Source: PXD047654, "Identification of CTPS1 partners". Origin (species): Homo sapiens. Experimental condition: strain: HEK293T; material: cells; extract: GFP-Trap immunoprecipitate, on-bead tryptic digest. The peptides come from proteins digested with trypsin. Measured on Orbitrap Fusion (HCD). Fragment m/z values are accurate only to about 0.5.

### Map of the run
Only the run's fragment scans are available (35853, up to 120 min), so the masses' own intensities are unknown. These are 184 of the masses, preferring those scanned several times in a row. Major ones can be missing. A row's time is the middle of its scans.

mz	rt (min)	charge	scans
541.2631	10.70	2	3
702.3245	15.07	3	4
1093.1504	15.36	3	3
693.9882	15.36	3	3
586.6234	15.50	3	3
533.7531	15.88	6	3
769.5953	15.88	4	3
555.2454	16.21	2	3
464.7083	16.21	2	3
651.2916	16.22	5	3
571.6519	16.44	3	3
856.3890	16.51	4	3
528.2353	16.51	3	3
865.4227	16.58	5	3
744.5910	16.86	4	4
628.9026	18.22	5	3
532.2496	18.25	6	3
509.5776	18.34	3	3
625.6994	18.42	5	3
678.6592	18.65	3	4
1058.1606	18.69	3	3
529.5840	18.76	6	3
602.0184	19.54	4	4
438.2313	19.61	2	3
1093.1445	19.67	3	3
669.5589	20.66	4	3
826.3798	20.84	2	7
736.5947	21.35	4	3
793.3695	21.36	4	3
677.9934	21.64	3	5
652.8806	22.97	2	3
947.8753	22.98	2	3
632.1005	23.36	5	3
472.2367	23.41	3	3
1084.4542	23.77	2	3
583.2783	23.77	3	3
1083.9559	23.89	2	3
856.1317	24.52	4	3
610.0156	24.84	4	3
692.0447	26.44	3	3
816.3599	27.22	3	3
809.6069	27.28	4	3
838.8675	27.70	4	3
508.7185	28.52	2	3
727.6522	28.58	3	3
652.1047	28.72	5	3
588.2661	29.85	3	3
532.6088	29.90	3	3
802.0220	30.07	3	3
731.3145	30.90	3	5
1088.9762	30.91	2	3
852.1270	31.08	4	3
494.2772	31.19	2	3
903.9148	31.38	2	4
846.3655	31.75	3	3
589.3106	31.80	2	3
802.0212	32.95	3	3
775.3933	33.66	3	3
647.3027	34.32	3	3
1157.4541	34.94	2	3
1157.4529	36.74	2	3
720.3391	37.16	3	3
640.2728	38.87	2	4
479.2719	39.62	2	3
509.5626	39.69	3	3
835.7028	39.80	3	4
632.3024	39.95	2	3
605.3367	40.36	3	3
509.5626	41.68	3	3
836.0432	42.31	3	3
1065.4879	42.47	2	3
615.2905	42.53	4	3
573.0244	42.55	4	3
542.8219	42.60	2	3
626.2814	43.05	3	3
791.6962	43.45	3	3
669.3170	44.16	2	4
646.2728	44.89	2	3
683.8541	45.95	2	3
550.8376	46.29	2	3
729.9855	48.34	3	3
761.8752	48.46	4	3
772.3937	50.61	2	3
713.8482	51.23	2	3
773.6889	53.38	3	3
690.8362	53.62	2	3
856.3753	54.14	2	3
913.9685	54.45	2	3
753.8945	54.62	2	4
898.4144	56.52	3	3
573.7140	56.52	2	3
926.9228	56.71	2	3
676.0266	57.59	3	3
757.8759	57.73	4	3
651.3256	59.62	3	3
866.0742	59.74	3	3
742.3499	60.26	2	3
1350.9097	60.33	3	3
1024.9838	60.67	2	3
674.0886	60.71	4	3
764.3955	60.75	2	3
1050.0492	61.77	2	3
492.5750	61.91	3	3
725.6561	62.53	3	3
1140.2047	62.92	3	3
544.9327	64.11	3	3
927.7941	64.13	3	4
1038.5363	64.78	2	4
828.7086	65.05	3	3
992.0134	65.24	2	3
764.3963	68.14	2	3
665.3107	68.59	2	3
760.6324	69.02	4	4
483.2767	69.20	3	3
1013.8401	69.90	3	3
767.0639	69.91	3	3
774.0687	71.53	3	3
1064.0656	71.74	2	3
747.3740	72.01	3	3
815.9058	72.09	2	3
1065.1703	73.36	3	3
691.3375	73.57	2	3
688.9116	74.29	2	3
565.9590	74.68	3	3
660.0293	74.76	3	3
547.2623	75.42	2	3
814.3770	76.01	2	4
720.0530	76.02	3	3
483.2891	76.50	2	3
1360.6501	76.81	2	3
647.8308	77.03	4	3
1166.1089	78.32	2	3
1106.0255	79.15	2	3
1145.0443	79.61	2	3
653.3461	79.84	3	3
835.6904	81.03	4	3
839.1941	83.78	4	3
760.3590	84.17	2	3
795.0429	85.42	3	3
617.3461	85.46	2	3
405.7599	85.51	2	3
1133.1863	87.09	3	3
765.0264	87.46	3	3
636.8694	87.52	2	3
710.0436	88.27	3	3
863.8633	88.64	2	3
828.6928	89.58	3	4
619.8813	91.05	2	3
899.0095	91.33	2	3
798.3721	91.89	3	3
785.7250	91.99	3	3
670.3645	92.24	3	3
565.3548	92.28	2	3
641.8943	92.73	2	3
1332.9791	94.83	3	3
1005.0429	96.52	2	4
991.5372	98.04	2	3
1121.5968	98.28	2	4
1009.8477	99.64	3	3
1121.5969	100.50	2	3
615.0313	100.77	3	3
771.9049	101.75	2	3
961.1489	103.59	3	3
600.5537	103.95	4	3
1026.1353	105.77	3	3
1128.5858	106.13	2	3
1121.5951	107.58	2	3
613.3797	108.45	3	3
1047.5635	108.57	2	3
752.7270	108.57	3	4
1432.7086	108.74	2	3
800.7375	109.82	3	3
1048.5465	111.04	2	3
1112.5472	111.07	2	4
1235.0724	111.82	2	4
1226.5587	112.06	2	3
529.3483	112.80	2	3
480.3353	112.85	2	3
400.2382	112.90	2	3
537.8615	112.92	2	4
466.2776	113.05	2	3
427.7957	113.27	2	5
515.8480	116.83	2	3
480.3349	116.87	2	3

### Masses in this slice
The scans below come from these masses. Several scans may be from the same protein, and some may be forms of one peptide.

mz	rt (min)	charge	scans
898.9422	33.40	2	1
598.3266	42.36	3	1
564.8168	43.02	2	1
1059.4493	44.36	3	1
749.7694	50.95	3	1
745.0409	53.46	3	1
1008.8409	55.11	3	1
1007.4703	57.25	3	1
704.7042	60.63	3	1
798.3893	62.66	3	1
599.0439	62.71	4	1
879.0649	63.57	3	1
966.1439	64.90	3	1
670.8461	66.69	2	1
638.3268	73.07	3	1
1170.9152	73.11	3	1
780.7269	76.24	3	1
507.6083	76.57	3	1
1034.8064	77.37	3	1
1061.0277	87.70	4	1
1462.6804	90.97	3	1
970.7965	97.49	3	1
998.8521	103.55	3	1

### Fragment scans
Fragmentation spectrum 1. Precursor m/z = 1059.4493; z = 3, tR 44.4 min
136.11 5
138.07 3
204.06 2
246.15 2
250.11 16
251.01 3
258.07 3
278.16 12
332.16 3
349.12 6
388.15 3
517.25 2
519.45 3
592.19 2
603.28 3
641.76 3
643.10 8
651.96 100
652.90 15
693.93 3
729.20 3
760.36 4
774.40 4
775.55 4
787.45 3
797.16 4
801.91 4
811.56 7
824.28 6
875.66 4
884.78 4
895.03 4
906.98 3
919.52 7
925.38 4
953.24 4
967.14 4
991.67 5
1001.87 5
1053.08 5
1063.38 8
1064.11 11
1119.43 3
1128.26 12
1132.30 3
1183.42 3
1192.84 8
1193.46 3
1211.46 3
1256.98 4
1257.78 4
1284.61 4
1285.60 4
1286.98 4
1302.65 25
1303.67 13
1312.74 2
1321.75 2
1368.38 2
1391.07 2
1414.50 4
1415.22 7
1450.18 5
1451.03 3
Peak labels: immonium Y = 136.11 | y2 = 246.15 | a2 = 250.11 | b2 = 278.16 | b3-NH3 = 332.16 | b3 = 349.12 | b4-H2O = 388.15 | b5-H2O = 517.25 | y12²⁺ = 651.96 | y15²⁺ = 811.56 | y19²⁺ = 991.67 | y21²⁺ = 1063.38 | y22²⁺ = 1128.26 | y23²⁺ = 1192.84 | y12-H2O = 1284.61 | y12 = 1302.65 | y12 iso1 = 1303.67 | y27²⁺ = 1414.50 | y28²⁺ = 1450.18
Peptide: NYAGEEEEEGSGSSEGFDPPATDRQFSGAR, 99%
Source protein: Y-box-binding protein 3 (YBX3, P16989)

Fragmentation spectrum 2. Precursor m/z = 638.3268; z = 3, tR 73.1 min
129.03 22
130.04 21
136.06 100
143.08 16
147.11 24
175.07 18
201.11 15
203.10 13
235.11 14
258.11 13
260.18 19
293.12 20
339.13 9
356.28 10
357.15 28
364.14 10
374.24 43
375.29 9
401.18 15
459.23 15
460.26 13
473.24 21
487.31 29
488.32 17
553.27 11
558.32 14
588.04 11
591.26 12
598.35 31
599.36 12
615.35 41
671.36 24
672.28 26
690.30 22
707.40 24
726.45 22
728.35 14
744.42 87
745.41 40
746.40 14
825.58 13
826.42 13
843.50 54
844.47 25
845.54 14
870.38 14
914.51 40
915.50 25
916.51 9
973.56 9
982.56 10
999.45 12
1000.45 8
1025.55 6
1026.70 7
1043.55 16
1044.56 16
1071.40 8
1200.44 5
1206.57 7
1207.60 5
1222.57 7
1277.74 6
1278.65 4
Peak labels: y1-H2O = 129.03 | immonium Y = 136.06 | y1 = 147.11 | a2 = 175.07 | b2 = 203.10 | y2 = 260.18 | y3-H2O or b4-H2O = 356.28 | b4-NH3 or y3-NH3 = 357.15 | y3 = 374.24 | y3 iso1 = 375.29 | b5 = 473.24 | y4 = 487.31 | y5-NH3 = 598.35 | y5-NH3 iso1 = 599.36 | y5 = 615.35 | b7-NH3 = 690.30 | b7 = 707.40 | y6-H2O = 726.45 | y6 = 744.42 | y6 iso1 = 745.41 | y7-H2O = 825.58 | y7 = 843.50 | y7 iso1 = 844.47 | b8 = 870.38 | y8 = 914.51 | y8 iso1 = 915.50 | b9 = 999.45 | b9 iso1 = 1000.45 | y9-H2O = 1025.55 | y9 = 1043.55 | y10 = 1206.57 | y10 iso1 = 1207.60 | y11 = 1277.74 | y11 iso1 = 1278.65
Peptide: TTGNVYAYEAVEQLNIK, 99%
Source protein: RING-type E3 ubiquitin-protein ligase PPIL2 (PPIL2, Q13356)

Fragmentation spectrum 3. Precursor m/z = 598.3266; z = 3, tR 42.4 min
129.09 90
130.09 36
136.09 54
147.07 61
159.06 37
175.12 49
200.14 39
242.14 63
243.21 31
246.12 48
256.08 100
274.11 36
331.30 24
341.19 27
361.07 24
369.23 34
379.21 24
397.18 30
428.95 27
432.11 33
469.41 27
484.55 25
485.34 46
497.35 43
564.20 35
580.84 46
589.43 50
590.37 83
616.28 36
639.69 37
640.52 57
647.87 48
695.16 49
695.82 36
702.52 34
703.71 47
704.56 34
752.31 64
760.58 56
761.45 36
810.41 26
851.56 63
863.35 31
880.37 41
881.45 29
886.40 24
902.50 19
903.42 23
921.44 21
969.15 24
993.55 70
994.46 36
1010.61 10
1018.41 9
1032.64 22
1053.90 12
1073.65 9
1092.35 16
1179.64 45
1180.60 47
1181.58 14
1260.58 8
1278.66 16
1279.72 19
Peak labels: y1-H2O = 129.09 | y1 = 147.07 | b2 = 175.12 | a3 = 246.12 | b3-H2O = 256.08 | b3 = 274.11 | b4-H2O = 369.23 | y9²⁺ = 497.35 | y5 = 564.20 | y11²⁺ = 590.37 | y12²⁺ = 639.69 | y13²⁺ = 703.71 | y7 = 752.31 | y14²⁺ = 760.58 | y15²⁺ = 810.41 | y8 = 880.37 | y8 iso1 = 881.45 | y9 = 993.55 | y9 iso1 = 994.46 | y11 = 1179.64 | y12-H2O = 1260.58 | y12 = 1278.66
Peptide: SSVLQVSVLQSTKDSSK, 99%
Source protein: 2',5'-phosphodiesterase 12 (PDE12, Q6L8Q7)

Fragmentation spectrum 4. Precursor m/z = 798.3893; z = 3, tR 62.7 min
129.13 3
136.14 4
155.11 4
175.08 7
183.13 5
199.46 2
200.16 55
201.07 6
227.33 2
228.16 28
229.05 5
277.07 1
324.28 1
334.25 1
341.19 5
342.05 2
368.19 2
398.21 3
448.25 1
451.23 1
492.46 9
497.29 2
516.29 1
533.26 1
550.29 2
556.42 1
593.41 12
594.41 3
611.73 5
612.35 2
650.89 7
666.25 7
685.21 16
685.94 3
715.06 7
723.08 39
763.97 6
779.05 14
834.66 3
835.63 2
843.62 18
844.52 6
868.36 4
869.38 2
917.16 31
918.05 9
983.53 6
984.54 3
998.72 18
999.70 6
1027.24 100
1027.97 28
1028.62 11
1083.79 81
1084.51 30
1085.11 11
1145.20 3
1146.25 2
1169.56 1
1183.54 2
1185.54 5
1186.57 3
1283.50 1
Peak labels: immonium Y = 136.14 | y1 = 175.08 | a2 = 200.16 | b2 = 228.16 | b3 = 341.19 | b4 = 398.21 | y7²⁺ = 492.46 | y4 = 550.29 | y9²⁺ = 593.41 | y14³⁺ = 611.73 | y10²⁺ = 650.89 | y15³⁺ = 666.25 | y16³⁺ = 685.21 | y11²⁺ = 715.06 | y17³⁺ = 723.08 | y12²⁺ = 779.05 | y13²⁺ = 843.62 | y14²⁺ = 917.16 | y7 = 983.53 | y7 iso1 = 984.54 | y15²⁺ = 998.72 | y16²⁺ = 1027.24 | y17²⁺ = 1083.79 | y9 = 1185.54 | y9 iso1 = 1186.57
Peptide: NIIGYFEQKDSDNYRVFER, 99%
Source protein: Endoplasmic reticulum resident protein 44 (ERP44, Q9BS26)

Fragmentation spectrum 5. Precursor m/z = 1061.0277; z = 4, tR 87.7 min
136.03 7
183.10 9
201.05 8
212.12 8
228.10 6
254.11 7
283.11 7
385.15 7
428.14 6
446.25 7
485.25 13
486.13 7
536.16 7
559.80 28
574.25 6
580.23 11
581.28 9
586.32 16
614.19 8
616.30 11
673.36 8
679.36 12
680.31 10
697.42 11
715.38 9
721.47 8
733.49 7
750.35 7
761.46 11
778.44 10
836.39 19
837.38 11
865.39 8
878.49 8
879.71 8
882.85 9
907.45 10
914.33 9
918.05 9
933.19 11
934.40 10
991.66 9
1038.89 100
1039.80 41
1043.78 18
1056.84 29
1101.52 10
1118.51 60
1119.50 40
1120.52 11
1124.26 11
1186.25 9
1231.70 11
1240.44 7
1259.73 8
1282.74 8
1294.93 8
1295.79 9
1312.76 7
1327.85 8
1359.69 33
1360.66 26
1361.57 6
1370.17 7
Peak labels: immonium Y = 136.03 | b2-H2O = 183.10 | b2 = 201.05 | y3²⁺ = 212.12 | b3-H2O = 254.11 | b5-H2O = 428.14 | b5 = 446.25 | y10²⁺ = 559.80 | y11²⁺ = 616.30 | b8-H2O = 715.38 | b8 = 733.49 | y7 = 836.39 | y7 iso1 = 837.38 | y8 = 907.45 | y18²⁺ = 991.66 | y10 = 1118.51 | y11 = 1231.70 | b24-H2O²⁺ or y35-H2O³⁺ = 1259.73 | y36³⁺ = 1294.93 | b26-H2O²⁺ = 1359.69
Peptide: LSASSSISSADLFEEPRKQPAGNYSLSSVLPNAPDMAQFK with an M+1 precursor, 85%
Source protein: ADP-ribosylation factor GTPase-activating protein 3 (ARFGAP3, Q9NP61)

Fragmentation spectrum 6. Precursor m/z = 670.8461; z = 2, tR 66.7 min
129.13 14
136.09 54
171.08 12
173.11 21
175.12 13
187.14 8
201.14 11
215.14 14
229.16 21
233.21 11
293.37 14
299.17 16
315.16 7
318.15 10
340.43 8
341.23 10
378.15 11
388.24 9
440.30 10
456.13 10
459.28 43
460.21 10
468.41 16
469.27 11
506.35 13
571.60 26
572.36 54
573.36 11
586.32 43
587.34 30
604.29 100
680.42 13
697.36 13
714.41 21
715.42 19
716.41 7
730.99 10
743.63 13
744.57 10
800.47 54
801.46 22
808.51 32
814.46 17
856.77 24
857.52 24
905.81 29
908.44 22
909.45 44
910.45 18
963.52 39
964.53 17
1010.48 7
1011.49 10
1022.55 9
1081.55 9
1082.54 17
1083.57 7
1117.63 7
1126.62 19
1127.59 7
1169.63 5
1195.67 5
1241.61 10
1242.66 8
Peak labels: immonium Y = 136.09 | y1 = 175.12 | a2 = 187.14 | b2 = 215.14 | b3 = 378.15 | y4 = 459.28 | y4 iso1 = 460.21 | y5 = 572.36 | y5 iso1 = 573.36 | y7 = 800.47 | y7 iso1 = 801.46 | y8 = 963.52 | y8 iso1 = 964.53 | a9 = 1010.48 | y9 = 1126.62 | y9 iso1 = 1127.59 | y10 = 1241.61 | y10 iso1 = 1242.66
Peptide: VDYYEVLGVQR, 99%
Source protein: DnaJ homolog subfamily B member 6 (DNAJB6, O75190)

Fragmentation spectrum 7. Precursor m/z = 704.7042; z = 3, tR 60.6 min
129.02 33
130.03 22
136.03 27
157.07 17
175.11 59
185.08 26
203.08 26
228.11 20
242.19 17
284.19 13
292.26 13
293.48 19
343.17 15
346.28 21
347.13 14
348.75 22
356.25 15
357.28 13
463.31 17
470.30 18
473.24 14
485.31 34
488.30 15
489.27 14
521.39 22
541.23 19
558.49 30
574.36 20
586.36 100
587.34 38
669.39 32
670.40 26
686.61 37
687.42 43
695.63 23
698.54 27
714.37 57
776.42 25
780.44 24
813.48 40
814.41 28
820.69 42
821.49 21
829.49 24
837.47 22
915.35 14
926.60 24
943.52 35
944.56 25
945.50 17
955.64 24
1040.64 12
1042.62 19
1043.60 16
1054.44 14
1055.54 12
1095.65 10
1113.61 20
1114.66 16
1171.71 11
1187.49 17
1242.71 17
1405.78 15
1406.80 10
Against scan 2, the neutral mass is about 199.13 Da heavier. Shared peaks include that scan's b2 and b5. Shifted by that mass: that scan's y1 to 346.28 (y3 here), y4 to 686.61 (y6 here), y6 to 943.52 (y8 here), y7 to 1042.62 (y9 here), y8 to 1113.61 (y10 here).
Peak labels: y1-H2O = 129.02 | immonium Y = 136.03 | a2 = 175.11 | b2-H2O = 185.08 | b2 = 203.08 | b3-H2O = 242.19 | y3 = 346.28 | b5 = 473.24 | y6-NH3 = 669.39 | y6 = 686.61 | y14²⁺ = 820.69 | y8 = 943.52 | y8 iso1 = 944.56 | y17²⁺ = 955.64 | y9 = 1042.62 | y9 iso1 = 1043.60 | y10 = 1113.61 | y10 iso1 = 1114.66 | y11 = 1242.71 | y12 = 1405.78 | y12 iso1 = 1406.80
Peptide: TTGNVYAYEAVEQLNIKAK, 99%
Source protein: RING-type E3 ubiquitin-protein ligase PPIL2 (PPIL2, Q13356)

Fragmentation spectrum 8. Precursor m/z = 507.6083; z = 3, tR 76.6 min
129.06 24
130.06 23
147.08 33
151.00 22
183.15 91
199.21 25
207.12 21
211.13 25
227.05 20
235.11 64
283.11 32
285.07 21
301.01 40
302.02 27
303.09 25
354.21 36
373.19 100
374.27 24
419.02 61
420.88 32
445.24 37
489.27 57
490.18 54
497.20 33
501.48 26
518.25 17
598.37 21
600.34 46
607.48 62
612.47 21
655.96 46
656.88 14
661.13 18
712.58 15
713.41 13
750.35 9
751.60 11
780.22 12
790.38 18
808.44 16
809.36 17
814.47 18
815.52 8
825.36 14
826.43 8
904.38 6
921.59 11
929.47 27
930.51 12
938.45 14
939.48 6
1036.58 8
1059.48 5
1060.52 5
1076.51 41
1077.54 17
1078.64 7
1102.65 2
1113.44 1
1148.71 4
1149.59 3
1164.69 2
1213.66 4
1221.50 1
Peak labels: y1-H2O = 129.06 | y1 = 147.08 | a2 = 183.15 | b2 = 211.13 | b6²⁺ = 354.21 | y3 = 373.19 | y3 iso1 = 374.27 | b4 = 445.24 | b9²⁺ = 518.25 | y10-H2O²⁺ = 598.37 | y5 = 600.34 | y10²⁺ = 607.48 | y11²⁺ = 655.96 | y12²⁺ = 712.58 | b7-H2O = 790.38 | b7 = 808.44 | y7 = 814.47 | y7 iso1 = 815.52 | b8 = 921.59 | y8 = 929.47 | y8 iso1 = 930.51 | y9-NH3 = 1059.48 | y9 = 1076.51 | y9 iso1 = 1077.54 | b10 = 1148.71 | b10 iso1 = 1149.59 | y10 = 1213.66
Peptide: PLPHFDTINLPEK, 99%
Source protein: Targeting protein for Xklp2 (TPX2, Q9ULW0)

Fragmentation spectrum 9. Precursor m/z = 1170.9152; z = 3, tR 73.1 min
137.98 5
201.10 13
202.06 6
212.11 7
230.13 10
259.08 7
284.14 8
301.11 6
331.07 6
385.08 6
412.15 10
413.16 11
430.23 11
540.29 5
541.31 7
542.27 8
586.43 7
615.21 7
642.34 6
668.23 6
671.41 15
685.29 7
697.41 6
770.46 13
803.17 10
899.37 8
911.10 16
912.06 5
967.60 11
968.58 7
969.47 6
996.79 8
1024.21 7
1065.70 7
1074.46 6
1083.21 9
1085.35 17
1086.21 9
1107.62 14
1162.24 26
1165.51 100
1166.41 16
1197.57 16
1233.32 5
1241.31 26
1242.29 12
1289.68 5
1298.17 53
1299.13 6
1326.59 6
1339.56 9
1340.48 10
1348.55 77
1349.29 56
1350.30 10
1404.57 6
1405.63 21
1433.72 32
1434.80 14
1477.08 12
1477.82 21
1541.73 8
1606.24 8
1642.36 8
Peak labels: b2-H2O = 212.11 | b2 = 230.13 | b3-NH3 = 284.14 | b3 = 301.11 | b4-H2O = 412.15 | b4-NH3 = 413.16 | b4 = 430.23 | b5-H2O = 541.31 | b5-NH3 = 542.27 | y5 = 642.34 | b7-H2O = 685.29 | y14²⁺ = 803.17 | y16²⁺ = 911.10 | y17²⁺ = 967.60 | y18²⁺ = 1024.21 | y19-H2O²⁺ = 1065.70 | y19²⁺ = 1074.46 | y22²⁺ = 1197.57 | y25-H2O²⁺ or y25-NH3²⁺ = 1339.56 | y25²⁺ = 1348.55 | y27²⁺ = 1433.72 | y28²⁺ = 1477.08 | y29²⁺ = 1541.73
Peptide: QTAEESGITNSASSTLLSEYNVTNNSVALRTPR, 99%
Source protein: Cell division cycle 5-like protein (CDC5L, Q99459)

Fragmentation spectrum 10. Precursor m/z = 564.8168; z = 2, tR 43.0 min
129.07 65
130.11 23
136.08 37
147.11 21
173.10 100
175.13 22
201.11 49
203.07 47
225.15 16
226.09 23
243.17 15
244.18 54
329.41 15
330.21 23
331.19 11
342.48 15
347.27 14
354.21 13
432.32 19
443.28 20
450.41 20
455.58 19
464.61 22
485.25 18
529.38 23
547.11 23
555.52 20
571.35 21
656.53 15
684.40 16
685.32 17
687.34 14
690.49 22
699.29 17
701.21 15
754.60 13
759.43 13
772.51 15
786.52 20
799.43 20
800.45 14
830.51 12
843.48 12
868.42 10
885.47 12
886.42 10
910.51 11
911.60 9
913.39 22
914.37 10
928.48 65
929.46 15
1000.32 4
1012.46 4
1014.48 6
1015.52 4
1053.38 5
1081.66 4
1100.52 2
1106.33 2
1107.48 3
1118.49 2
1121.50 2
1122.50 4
Peak labels: y1-H2O = 129.07 | y1 = 147.11 | y2-H2O = 226.09 | y2 = 244.18 | y4 = 485.25 | b5 = 529.38 | y6 = 687.34 | b7 = 772.51 | y7-NH3 = 799.43 | b8-NH3 = 868.42 | b8 = 885.47
Peptide: QALESDKLPK, 95%
Source protein: Hydrocephalus-inducing protein homolog (HYDIN, Q4G0P3)

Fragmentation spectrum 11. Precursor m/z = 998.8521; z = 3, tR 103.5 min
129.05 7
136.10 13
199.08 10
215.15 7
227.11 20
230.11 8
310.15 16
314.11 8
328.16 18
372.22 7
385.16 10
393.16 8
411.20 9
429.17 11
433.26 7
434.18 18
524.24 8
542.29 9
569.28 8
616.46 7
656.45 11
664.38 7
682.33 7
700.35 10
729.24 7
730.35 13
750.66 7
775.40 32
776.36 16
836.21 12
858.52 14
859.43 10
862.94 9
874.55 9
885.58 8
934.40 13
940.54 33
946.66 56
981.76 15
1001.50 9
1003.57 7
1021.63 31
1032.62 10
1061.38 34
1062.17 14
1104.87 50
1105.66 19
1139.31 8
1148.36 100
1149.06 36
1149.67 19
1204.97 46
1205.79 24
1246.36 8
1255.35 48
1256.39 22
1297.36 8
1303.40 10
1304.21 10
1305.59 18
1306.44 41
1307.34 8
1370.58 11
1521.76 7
Peak labels: y1-H2O = 129.05 | y3-H2O = 328.16 | b4 = 385.16 | y4 = 433.26 | b6-H2O = 569.28 | b7-H2O = 682.33 | b7 = 700.35 | y8 = 775.40 | y8 iso1 = 776.36 | y16²⁺ = 836.21 | y9 or b9 = 874.55 | y17²⁺ = 885.58 | y27³⁺ or b18²⁺ = 946.66 | y10 = 1003.57 | y19²⁺ = 1032.62 | y20²⁺ or b20²⁺ = 1061.38 | y21²⁺ = 1104.87 | y22-H2O²⁺ = 1139.31 | y22²⁺ = 1148.36 | y23²⁺ = 1204.97 | y24²⁺ = 1255.35 | y25²⁺ = 1305.59 | y26²⁺ or y13-NH3 = 1370.58
Peptide: ASPETTLSSGFFVAVIERVEVPSSASQAK, 99%
Source protein: Isoform 2 of 28S rRNA (cytosine-C(5))-methyltransferase (NSUN5, Q96P11-2)

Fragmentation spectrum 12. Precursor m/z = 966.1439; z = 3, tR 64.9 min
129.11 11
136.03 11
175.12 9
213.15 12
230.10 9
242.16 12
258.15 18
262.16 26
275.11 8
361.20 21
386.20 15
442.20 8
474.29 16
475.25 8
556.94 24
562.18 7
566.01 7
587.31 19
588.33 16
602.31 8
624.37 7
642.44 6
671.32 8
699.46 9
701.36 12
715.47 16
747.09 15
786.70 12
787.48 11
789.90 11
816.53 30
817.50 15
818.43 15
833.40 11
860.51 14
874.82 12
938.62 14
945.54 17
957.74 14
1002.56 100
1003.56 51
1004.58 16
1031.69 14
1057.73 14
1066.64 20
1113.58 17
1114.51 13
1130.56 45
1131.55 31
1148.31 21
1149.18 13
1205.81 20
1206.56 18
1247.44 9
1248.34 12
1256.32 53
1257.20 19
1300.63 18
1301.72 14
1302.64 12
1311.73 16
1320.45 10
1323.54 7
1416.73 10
Peak labels: immonium Y = 136.03 | y1 = 175.12 | a3 = 230.10 | b3 = 258.15 | y2 = 262.16 | y3 = 361.20 | b4 = 386.20 | y4 = 474.29 | y10²⁺ = 566.01 | y5 = 587.31 | b6 = 602.31 | y13-H2O²⁺ = 699.46 | y6 = 715.47 | b15-H2O²⁺ = 789.90 | y7 = 816.53 | y7 iso1 = 817.50 | b16-H2O²⁺ or b8-H2O = 818.43 | y8 = 945.54 | y9 = 1002.56 | y9 iso1 = 1003.56 | y20-H2O²⁺ = 1057.73 | y20²⁺ = 1066.64 | y10-NH3 = 1113.58 | y10-NH3 iso1 = 1114.51 | y10 = 1130.56 | y10 iso1 = 1131.55 | y21²⁺ = 1148.31 | y22²⁺ = 1205.81 | y23²⁺ = 1256.32 | y12 = 1300.63 | y12 iso1 = 1301.72 | y24²⁺ = 1320.45 | b12 = 1323.54
Peptide: SGLQTDYATEKESADGLQGETQLLVSR, 99%
Source protein: Proliferation marker protein Ki-67 (MKI67, P46013)

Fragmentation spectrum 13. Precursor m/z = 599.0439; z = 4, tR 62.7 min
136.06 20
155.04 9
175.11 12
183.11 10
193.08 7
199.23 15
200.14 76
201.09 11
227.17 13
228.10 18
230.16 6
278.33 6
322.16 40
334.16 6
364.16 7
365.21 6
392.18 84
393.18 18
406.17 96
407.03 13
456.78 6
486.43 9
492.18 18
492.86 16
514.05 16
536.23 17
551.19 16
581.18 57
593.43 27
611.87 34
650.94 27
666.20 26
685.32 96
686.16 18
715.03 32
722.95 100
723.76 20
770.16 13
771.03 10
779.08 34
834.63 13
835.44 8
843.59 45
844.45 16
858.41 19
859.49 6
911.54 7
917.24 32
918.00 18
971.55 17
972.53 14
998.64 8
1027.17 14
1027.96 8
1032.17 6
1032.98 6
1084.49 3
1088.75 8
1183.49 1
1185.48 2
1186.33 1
The same neutral mass as scan 4, at another charge and at about the same time. Shared peaks include scan 4's y13²⁺, y14²⁺, y14³⁺, y15²⁺, y15³⁺, y16²⁺, y16³⁺ and y17³⁺.
Peak labels: immonium Y = 136.06 | y1 = 175.11 | a2 = 200.14 | b2 = 228.10 | y7²⁺ = 492.18 | y9²⁺ = 593.43 | y14³⁺ = 611.87 | y10²⁺ = 650.94 | y15³⁺ = 666.20 | y16³⁺ = 685.32 | y11²⁺ = 715.03 | y17³⁺ = 722.95 | y12²⁺ = 779.08 | y13-H2O²⁺ = 834.63 | y13²⁺ = 843.59 | y14²⁺ = 917.24 | y15²⁺ = 998.64 | y16²⁺ = 1027.17 | y9 = 1185.48 | y9 iso1 = 1186.33
Peptide: NIIGYFEQKDSDNYRVFER, 99%
Source protein: Endoplasmic reticulum resident protein 44 (ERP44, Q9BS26)

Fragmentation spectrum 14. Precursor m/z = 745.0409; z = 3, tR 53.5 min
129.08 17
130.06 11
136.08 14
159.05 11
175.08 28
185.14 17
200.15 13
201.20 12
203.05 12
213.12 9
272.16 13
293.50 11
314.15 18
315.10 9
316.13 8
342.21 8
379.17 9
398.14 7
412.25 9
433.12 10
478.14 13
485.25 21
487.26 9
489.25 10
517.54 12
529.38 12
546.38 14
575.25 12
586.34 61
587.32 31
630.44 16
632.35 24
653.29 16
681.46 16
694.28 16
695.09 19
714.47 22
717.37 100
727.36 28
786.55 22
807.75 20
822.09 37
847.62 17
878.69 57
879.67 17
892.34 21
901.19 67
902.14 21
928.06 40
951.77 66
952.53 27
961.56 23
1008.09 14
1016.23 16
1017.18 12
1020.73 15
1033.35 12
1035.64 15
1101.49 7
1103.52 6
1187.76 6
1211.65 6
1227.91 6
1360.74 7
Peak labels: y1-H2O = 129.08 | a2 = 175.08 | b2-H2O = 185.14 | b2 = 203.05 | b3-H2O = 314.15 | b4 = 433.12 | y5-NH3 = 529.38 | y5 = 546.38 | y13²⁺ = 694.28 | y15²⁺ = 807.75 | y17²⁺ = 901.19 | y18²⁺ = 951.77 | y9 = 961.56 | y19²⁺ = 1016.23 | y11 = 1103.52
Peptide: DSETGENIRQAASSLQQASLK, 90%

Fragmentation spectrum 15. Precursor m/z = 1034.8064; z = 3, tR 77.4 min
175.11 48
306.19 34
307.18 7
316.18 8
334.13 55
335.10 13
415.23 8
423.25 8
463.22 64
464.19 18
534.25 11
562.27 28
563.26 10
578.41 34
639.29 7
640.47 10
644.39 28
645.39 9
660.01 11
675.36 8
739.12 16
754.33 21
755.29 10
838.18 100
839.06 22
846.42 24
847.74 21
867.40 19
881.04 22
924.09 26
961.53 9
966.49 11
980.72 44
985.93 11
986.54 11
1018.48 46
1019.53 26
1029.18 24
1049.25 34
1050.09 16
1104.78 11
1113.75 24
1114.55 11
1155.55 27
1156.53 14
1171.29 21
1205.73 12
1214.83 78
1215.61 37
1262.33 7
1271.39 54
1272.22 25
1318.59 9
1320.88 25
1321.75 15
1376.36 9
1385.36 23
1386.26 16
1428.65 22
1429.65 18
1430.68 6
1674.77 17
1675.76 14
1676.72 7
Peak labels: y1 = 175.11 | a2 = 306.19 | b2-H2O = 316.18 | b2 = 334.13 | b3 = 463.22 | b3 iso1 = 464.19 | a4 = 534.25 | b4 = 562.27 | b4 iso1 = 563.26 | y10²⁺ = 578.41 | y5 = 644.39 | y5 iso1 = 645.39 | y11²⁺ = 660.01 | b5 = 675.36 | y13²⁺ = 739.12 | b13-H2O²⁺ = 754.33 | y15²⁺ = 838.18 | y7 = 846.42 | y23³⁺ = 847.74 | y24³⁺ = 881.04 | y25³⁺ = 924.09 | y8 = 961.53 | y18²⁺ = 980.72 | y26³⁺ = 985.93 | y9 = 1018.48 | y9 iso1 = 1019.53 | prec-H2O³⁺ = 1029.18 | y19²⁺ = 1049.25 | y20²⁺ = 1113.75 | y10 = 1155.55 | y10 iso1 = 1156.53 | y21²⁺ = 1171.29 | y22-H2O²⁺ = 1205.73 | y22²⁺ = 1214.83 | y23-H2O²⁺ = 1262.33 | y23²⁺ = 1271.39 | y11 = 1318.59 | y24²⁺ = 1320.88 | y25-H2O²⁺ = 1376.36 | y25²⁺ = 1385.36 | b12 = 1428.65 | b12 iso1 = 1429.65 | y15 = 1674.77 | y15 iso1 = 1675.76
Peptide: FWEVISDEHGIDPTGTYHGDSDLQLDR, 99%
Source protein: Tubulin beta chain (TUBB, P07437)

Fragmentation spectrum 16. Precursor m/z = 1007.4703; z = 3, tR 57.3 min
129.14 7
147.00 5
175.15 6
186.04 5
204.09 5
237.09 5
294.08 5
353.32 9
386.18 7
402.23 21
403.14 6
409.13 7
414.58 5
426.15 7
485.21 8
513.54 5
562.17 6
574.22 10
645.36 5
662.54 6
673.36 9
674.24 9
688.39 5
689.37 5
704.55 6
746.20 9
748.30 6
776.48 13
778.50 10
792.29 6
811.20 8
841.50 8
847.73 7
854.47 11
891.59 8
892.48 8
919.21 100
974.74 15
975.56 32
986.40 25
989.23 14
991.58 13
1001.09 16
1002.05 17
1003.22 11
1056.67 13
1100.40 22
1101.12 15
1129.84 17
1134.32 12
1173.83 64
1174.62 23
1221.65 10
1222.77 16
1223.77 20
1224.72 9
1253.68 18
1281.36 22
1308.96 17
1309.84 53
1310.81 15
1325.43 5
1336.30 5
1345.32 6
Peak labels: y1 = 175.15 | a2 = 237.09 | y3-NH3 = 386.18 | b3 = 402.23 | b5 = 574.22 | a6 = 645.36 | b6 = 673.36 | y5-H2O = 688.39 | y5-NH3 = 689.37 | b14²⁺ = 748.30 | y25³⁺ or y16²⁺ = 919.21 | prec-H2O³⁺ = 1001.09 | b20²⁺ = 1056.67 | y20²⁺ or b21²⁺ = 1100.40 | y21²⁺ = 1173.83 | y22²⁺ = 1223.77 | y23²⁺ = 1281.36 | b24²⁺ = 1308.96 | y24²⁺ = 1309.84
Peptide: TYHGDVFSTSSESPSIISSESDFRQ(deam)VR with an M+1 precursor, 90%
Source protein: Tyrosine-protein phosphatase non-receptor type 13 (PTPN13, Q12923)

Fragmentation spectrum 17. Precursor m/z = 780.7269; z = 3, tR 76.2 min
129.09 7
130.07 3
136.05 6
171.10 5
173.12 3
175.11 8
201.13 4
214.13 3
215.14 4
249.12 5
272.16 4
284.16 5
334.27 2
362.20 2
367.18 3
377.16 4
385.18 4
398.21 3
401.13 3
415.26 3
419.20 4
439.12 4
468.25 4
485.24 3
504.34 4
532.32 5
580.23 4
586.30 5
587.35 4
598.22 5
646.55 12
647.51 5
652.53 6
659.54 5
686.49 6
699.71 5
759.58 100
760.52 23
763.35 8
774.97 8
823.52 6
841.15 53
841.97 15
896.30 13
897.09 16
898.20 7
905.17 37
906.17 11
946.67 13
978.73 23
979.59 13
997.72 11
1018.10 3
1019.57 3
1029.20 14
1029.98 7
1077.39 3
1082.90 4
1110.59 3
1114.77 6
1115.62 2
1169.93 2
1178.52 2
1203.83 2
Peak labels: immonium Y = 136.05 | b2 = 171.10 | y1 = 175.11 | b3 = 284.16 | b4-H2O = 367.18 | b4 = 385.18 | b5 = 532.32 | y11²⁺ = 646.55 | y13²⁺ = 759.58 | b7 = 823.52 | y14²⁺ = 841.15 | y15-H2O²⁺ or y15-NH3²⁺ = 896.30 | y15²⁺ = 905.17 | y16²⁺ = 978.73 | y17²⁺ = 1029.20
Peptide: LGLTM(ox)QYPEGYLEALANRER, 90%
Source protein: E3 ubiquitin-protein ligase UHRF1 (UHRF1, Q96T88)

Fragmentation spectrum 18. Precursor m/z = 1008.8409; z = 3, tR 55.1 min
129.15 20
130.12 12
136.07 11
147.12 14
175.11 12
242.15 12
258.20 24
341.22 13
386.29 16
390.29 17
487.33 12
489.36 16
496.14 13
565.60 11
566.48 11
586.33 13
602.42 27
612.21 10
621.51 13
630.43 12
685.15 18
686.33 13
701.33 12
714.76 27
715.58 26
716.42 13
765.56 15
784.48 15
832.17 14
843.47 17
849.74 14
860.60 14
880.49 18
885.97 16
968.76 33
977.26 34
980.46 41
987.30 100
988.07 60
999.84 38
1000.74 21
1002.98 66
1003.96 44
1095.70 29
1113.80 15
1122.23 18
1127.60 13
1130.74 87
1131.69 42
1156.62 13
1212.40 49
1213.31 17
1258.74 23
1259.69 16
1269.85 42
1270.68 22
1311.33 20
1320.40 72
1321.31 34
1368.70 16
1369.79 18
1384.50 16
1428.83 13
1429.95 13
Relative to scan 12, this peptide measures about 128.09 Da heavier. Shared peaks include that scan's b3 and b4. Shifted by that mass: that scan's y2 to 390.29 (y3 here), y3 to 489.36 (y4 here), y4 to 602.42 (y5 here), y5 to 715.58 (y6 here), y9 to 1130.74 (y10 here).
Peak labels: y1-H2O = 129.15 | immonium Y = 136.07 | y1 = 147.12 | b3 = 258.20 | b4 = 386.29 | y3 = 390.29 | b5 = 487.33 | y4 = 489.36 | y5 = 602.42 | y6 = 715.58 | y6 iso1 = 716.42 | y18²⁺ = 980.46 | prec-H2O³⁺ = 1002.98 | y10 = 1130.74 | y10 iso1 = 1131.69 | y22²⁺ or b23²⁺ = 1212.40 | y11 = 1258.74 | y11 iso1 = 1259.69 | y23²⁺ = 1269.85 | y24-H2O²⁺ = 1311.33 | y24²⁺ = 1320.40 | y25²⁺ = 1384.50 | y13 = 1428.83 | y13 iso1 = 1429.95
Peptide: SGLQTDYATEKESADGLQGETQLLVSRK, 99%
Source protein: Proliferation marker protein Ki-67 (MKI67, P46013)

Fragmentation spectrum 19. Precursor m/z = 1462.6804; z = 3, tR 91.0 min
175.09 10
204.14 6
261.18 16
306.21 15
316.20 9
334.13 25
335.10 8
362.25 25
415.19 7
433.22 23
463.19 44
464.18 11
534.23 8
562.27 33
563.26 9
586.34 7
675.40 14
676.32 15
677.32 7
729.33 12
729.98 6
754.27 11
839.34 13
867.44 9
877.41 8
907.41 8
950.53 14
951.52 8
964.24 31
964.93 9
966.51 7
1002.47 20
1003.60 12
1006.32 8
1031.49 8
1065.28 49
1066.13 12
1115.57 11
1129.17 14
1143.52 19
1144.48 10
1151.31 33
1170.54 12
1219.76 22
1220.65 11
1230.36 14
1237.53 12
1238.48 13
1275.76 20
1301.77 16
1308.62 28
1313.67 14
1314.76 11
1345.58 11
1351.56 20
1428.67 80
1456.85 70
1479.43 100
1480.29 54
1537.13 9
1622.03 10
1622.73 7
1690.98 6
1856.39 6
Peak labels: y2 = 204.14 | y3 = 261.18 | a2 = 306.21 | b2-H2O = 316.20 | b2 = 334.13 | y4 = 362.25 | y5-H2O = 415.19 | y5 = 433.22 | b3 = 463.19 | b3 iso1 = 464.18 | a4 = 534.23 | y6 or b4 = 562.27 | b5 = 675.40 | y7 = 676.32 | y7 iso1 = 677.32 | y13²⁺ = 729.33 | y8 = 839.34 | b7 = 877.41 | y16²⁺ = 907.41 | y17²⁺ = 964.24 | y9 = 1002.47 | y9 iso1 = 1003.60 | b8 = 1006.32 | y19²⁺ = 1065.28 | a9 = 1115.57 | b20²⁺ = 1129.17 | b9 = 1143.52 | b9 iso1 = 1144.48 | y21²⁺ = 1151.31 | y11-H2O or y32³⁺ = 1170.54 | y22²⁺ = 1219.76 | b22²⁺ = 1230.36 | b32³⁺ or y34³⁺ = 1237.53 | y36³⁺ = 1308.62 | b11 = 1313.67 | b11 iso1 = 1314.76 | y24²⁺ or y37³⁺ = 1351.56 | b12 = 1428.67 | y27²⁺ = 1479.43 | y28²⁺ = 1537.13 | y30²⁺ = 1622.03
Peptide: FWEVISDEHGIDPTGTYHGDSDLQLDRISVYYNEATGGK with an M+1 precursor, 85%
Source protein: Tubulin beta chain (TUBB, P07437)

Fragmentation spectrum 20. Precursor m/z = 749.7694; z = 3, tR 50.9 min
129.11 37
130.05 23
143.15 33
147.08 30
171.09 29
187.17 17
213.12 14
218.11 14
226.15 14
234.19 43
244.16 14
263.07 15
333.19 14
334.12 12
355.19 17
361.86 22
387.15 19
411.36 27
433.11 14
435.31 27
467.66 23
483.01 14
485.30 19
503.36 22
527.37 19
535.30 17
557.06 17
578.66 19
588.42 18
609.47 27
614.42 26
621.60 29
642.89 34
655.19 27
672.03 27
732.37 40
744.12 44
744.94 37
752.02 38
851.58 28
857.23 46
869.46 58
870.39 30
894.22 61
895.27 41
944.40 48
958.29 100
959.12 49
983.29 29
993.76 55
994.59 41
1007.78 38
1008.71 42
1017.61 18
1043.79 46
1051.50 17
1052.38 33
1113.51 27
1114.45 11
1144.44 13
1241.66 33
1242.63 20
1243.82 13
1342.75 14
Peak labels: y1-H2O = 129.11 | b3²⁺ = 143.15 | y1 = 147.08 | y2 = 234.19 | y3 = 333.19 | b7²⁺ = 361.86 | b8²⁺ = 411.36 | b9²⁺ = 467.66 | b10²⁺ = 503.36 | b6 = 609.47 | y18³⁺ = 655.19 | prec-H2O³⁺ = 744.12 | y16²⁺ = 869.46 | b17²⁺ = 894.22 | b18²⁺ = 958.29 | b19²⁺ = 1007.78 | y19²⁺ = 1017.61 | b20²⁺ = 1051.50
Peptide: GRAPQVLVLAPTRELANQVSK, 99%
Source protein: Nucleolar RNA helicase 2 (DDX21, Q9NR30)

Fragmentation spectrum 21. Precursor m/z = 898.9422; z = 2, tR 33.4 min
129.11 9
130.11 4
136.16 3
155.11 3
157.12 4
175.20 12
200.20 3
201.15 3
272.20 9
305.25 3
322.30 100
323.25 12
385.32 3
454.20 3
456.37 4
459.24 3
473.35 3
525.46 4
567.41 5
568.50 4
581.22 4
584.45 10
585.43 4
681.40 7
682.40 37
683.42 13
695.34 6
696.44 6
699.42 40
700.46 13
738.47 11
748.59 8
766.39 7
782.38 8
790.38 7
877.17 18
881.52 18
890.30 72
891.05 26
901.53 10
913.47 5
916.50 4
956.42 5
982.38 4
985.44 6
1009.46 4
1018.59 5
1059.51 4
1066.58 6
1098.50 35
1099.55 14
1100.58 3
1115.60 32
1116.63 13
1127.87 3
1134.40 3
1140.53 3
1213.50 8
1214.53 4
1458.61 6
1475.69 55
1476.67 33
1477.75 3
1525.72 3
Peak labels: a1 = 129.11 | y1-H2O = 157.12 | y1 = 175.20 | b2 = 272.20 | y2-NH3 = 305.25 | y2 = 322.30 | b3 = 385.32 | b4 = 456.37 | b5-NH3 = 567.41 | y5 = 581.22 | b5 = 584.45 | b5 iso1 = 585.43 | b6-H2O = 681.40 | y6 = 682.40 | y6 iso1 = 683.42 | b6 = 699.42 | b6 iso1 = 700.46 | b14²⁺ = 738.47 | prec-H2O²⁺ = 890.30 | b8 = 913.47 | y9 = 985.44 | y10 = 1098.50 | y10 iso1 = 1099.55 | b10 = 1115.60 | b10 iso1 = 1116.63 | y11 = 1213.50 | y11 iso1 = 1214.53 | b14 = 1475.69 | b14 iso1 = 1476.67 | y14 = 1525.72
Peptide: RDLAKDITSDTSGDFR, 99%
Source protein: Annexin A1 (ANXA1, P04083)

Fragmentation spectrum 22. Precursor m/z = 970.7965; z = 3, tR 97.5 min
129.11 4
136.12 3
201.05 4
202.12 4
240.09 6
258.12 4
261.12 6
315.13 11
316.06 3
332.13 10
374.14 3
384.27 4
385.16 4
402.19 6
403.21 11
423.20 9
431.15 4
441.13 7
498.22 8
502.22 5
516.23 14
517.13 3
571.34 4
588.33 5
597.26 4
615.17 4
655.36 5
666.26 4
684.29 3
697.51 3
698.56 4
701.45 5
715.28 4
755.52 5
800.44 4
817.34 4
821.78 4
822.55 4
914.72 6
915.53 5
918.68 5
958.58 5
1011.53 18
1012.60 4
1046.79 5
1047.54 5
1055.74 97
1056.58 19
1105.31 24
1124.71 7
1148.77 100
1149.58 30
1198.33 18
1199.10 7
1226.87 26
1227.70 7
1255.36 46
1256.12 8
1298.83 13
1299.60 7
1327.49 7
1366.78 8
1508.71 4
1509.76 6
Peak labels: immonium Y = 136.12 | b2 = 201.05 | b3-H2O = 240.09 | b4 = 315.13 | b5-H2O = 384.27 | b5 = 402.19 | y3 = 423.20 | b6-H2O = 441.13 | b7-H2O = 498.22 | b7 = 516.23 | b7 iso1 = 517.13 | b8-H2O = 597.26 | b8 = 615.17 | b9-H2O = 684.29 | y14²⁺ = 821.78 | y18²⁺ = 1055.74 | y19²⁺ = 1105.31 | y20²⁺ = 1148.77 | y21²⁺ = 1198.33 | y22²⁺ = 1226.87 | y23²⁺ = 1255.36 | y24²⁺ = 1298.83
Peptide: (ac)-ASGGSGGVSVPALWSEVNRYGQNGDFTR, 90%
Source protein: Signal recognition particle subunit SRP72 (SRP72, O76094)

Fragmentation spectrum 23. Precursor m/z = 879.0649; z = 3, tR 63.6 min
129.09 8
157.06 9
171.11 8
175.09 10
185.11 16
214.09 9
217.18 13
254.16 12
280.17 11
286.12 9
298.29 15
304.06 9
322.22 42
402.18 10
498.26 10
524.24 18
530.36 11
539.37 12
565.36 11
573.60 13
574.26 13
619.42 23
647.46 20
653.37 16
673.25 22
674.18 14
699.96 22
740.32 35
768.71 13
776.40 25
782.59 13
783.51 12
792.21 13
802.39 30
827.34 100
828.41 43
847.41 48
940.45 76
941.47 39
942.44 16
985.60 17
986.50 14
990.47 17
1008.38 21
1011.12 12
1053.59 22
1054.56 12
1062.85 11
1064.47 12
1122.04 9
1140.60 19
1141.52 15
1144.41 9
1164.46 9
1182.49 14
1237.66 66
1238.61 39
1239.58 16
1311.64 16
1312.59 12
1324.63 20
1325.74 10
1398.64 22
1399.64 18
Peak labels: y1-H2O = 157.06 | y1 = 175.09 | y2 = 322.22 | b3 = 402.18 | y4 = 524.24 | b5 = 574.26 | y11²⁺ = 619.42 | b12-H2O²⁺ = 647.46 | y5 = 653.37 | b6 = 673.25 | b13²⁺ = 699.96 | y6 = 740.32 | b7-H2O = 802.39 | y7 = 827.34 | y7 iso1 = 828.41 | y8 = 940.45 | y8 iso1 = 941.47 | b9-H2O = 990.47 | b9 = 1008.38 | y9 = 1053.59 | y9 iso1 = 1054.56 | y10 = 1140.60 | y10 iso1 = 1141.52 | b11-H2O = 1164.46 | b11 = 1182.49 | y11 = 1237.66 | y11 iso1 = 1238.61 | b12 = 1311.64 | b12 iso1 = 1312.59 | y12 = 1324.63 | y12 iso1 = 1325.74 | b13 = 1398.64 | b13 iso1 = 1399.64
Peptide: TYHGDVFSTSSESPSIISSESDFR, 99%
Source protein: Tyrosine-protein phosphatase non-receptor type 13 (PTPN13, Q12923)

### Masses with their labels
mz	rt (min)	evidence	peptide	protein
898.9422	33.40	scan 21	RDLAKDITSDTSGDFR	ANXA1
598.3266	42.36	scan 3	SSVLQVSVLQSTKDSSK	PDE12
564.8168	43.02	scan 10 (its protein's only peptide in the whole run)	QALESDKLPK	HYDIN (rests on one peptide)
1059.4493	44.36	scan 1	NYAGEEEEEGSGSSEGFDPPATDRQFSGAR	YBX3
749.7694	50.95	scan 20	GRAPQVLVLAPTRELANQVSK	DDX21
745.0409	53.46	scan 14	DSETGENIRQAASSLQQASLK	-
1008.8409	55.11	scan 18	SGLQTDYATEKESADGLQGETQLLVSRK	MKI67
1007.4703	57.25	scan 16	TYHGDVFSTSSESPSIISSESDFRQ(deam)VR with an M+1 precursor	PTPN13
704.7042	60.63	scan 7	TTGNVYAYEAVEQLNIKAK	PPIL2
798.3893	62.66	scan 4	NIIGYFEQKDSDNYRVFER	ERP44
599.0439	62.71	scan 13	NIIGYFEQKDSDNYRVFER	ERP44
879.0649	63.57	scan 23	TYHGDVFSTSSESPSIISSESDFR	PTPN13
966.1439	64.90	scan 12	SGLQTDYATEKESADGLQGETQLLVSR	MKI67
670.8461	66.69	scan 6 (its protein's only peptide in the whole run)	VDYYEVLGVQR	DNAJB6 (rests on one peptide)
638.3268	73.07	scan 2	TTGNVYAYEAVEQLNIK	PPIL2
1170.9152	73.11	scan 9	QTAEESGITNSASSTLLSEYNVTNNSVALRTPR	CDC5L
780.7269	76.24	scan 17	LGLTM(ox)QYPEGYLEALANRER	UHRF1
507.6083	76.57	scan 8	PLPHFDTINLPEK	TPX2
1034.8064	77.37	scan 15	FWEVISDEHGIDPTGTYHGDSDLQLDR	TUBB
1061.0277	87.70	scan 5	LSASSSISSADLFEEPRKQPAGNYSLSSVLPNAPDMAQFK with an M+1 precursor	ARFGAP3
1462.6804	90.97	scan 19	FWEVISDEHGIDPTGTYHGDSDLQLDRISVYYNEATGGK with an M+1 precursor	TUBB
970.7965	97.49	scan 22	(ac)-ASGGSGGVSVPALWSEVNRYGQNGDFTR	SRP72
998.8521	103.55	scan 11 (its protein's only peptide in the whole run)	ASPETTLSSGFFVAVIERVEVPSSASQAK	NSUN5 (rests on one peptide)

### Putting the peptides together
- Scans 2 and 7: 2 peptides of RING-type E3 ubiquitin-protein ligase PPIL2 (PPIL2, Q13356). These scans cover residues 121-139 of its 520 residues.
- Scans 12 and 18: 2 peptides of Proliferation marker protein Ki-67 (MKI67, P46013). These scans cover residues 264-291 of its 3256 residues.
- Scans 15 and 19: 2 peptides of Tubulin beta chain (TUBB, P07437). These scans cover residues 20-58 of its 444 residues.
- Scans 16 and 23: 2 peptides of Tyrosine-protein phosphatase non-receptor type 13 (PTPN13, Q12923). These scans cover residues 406-432 of its 2485 residues.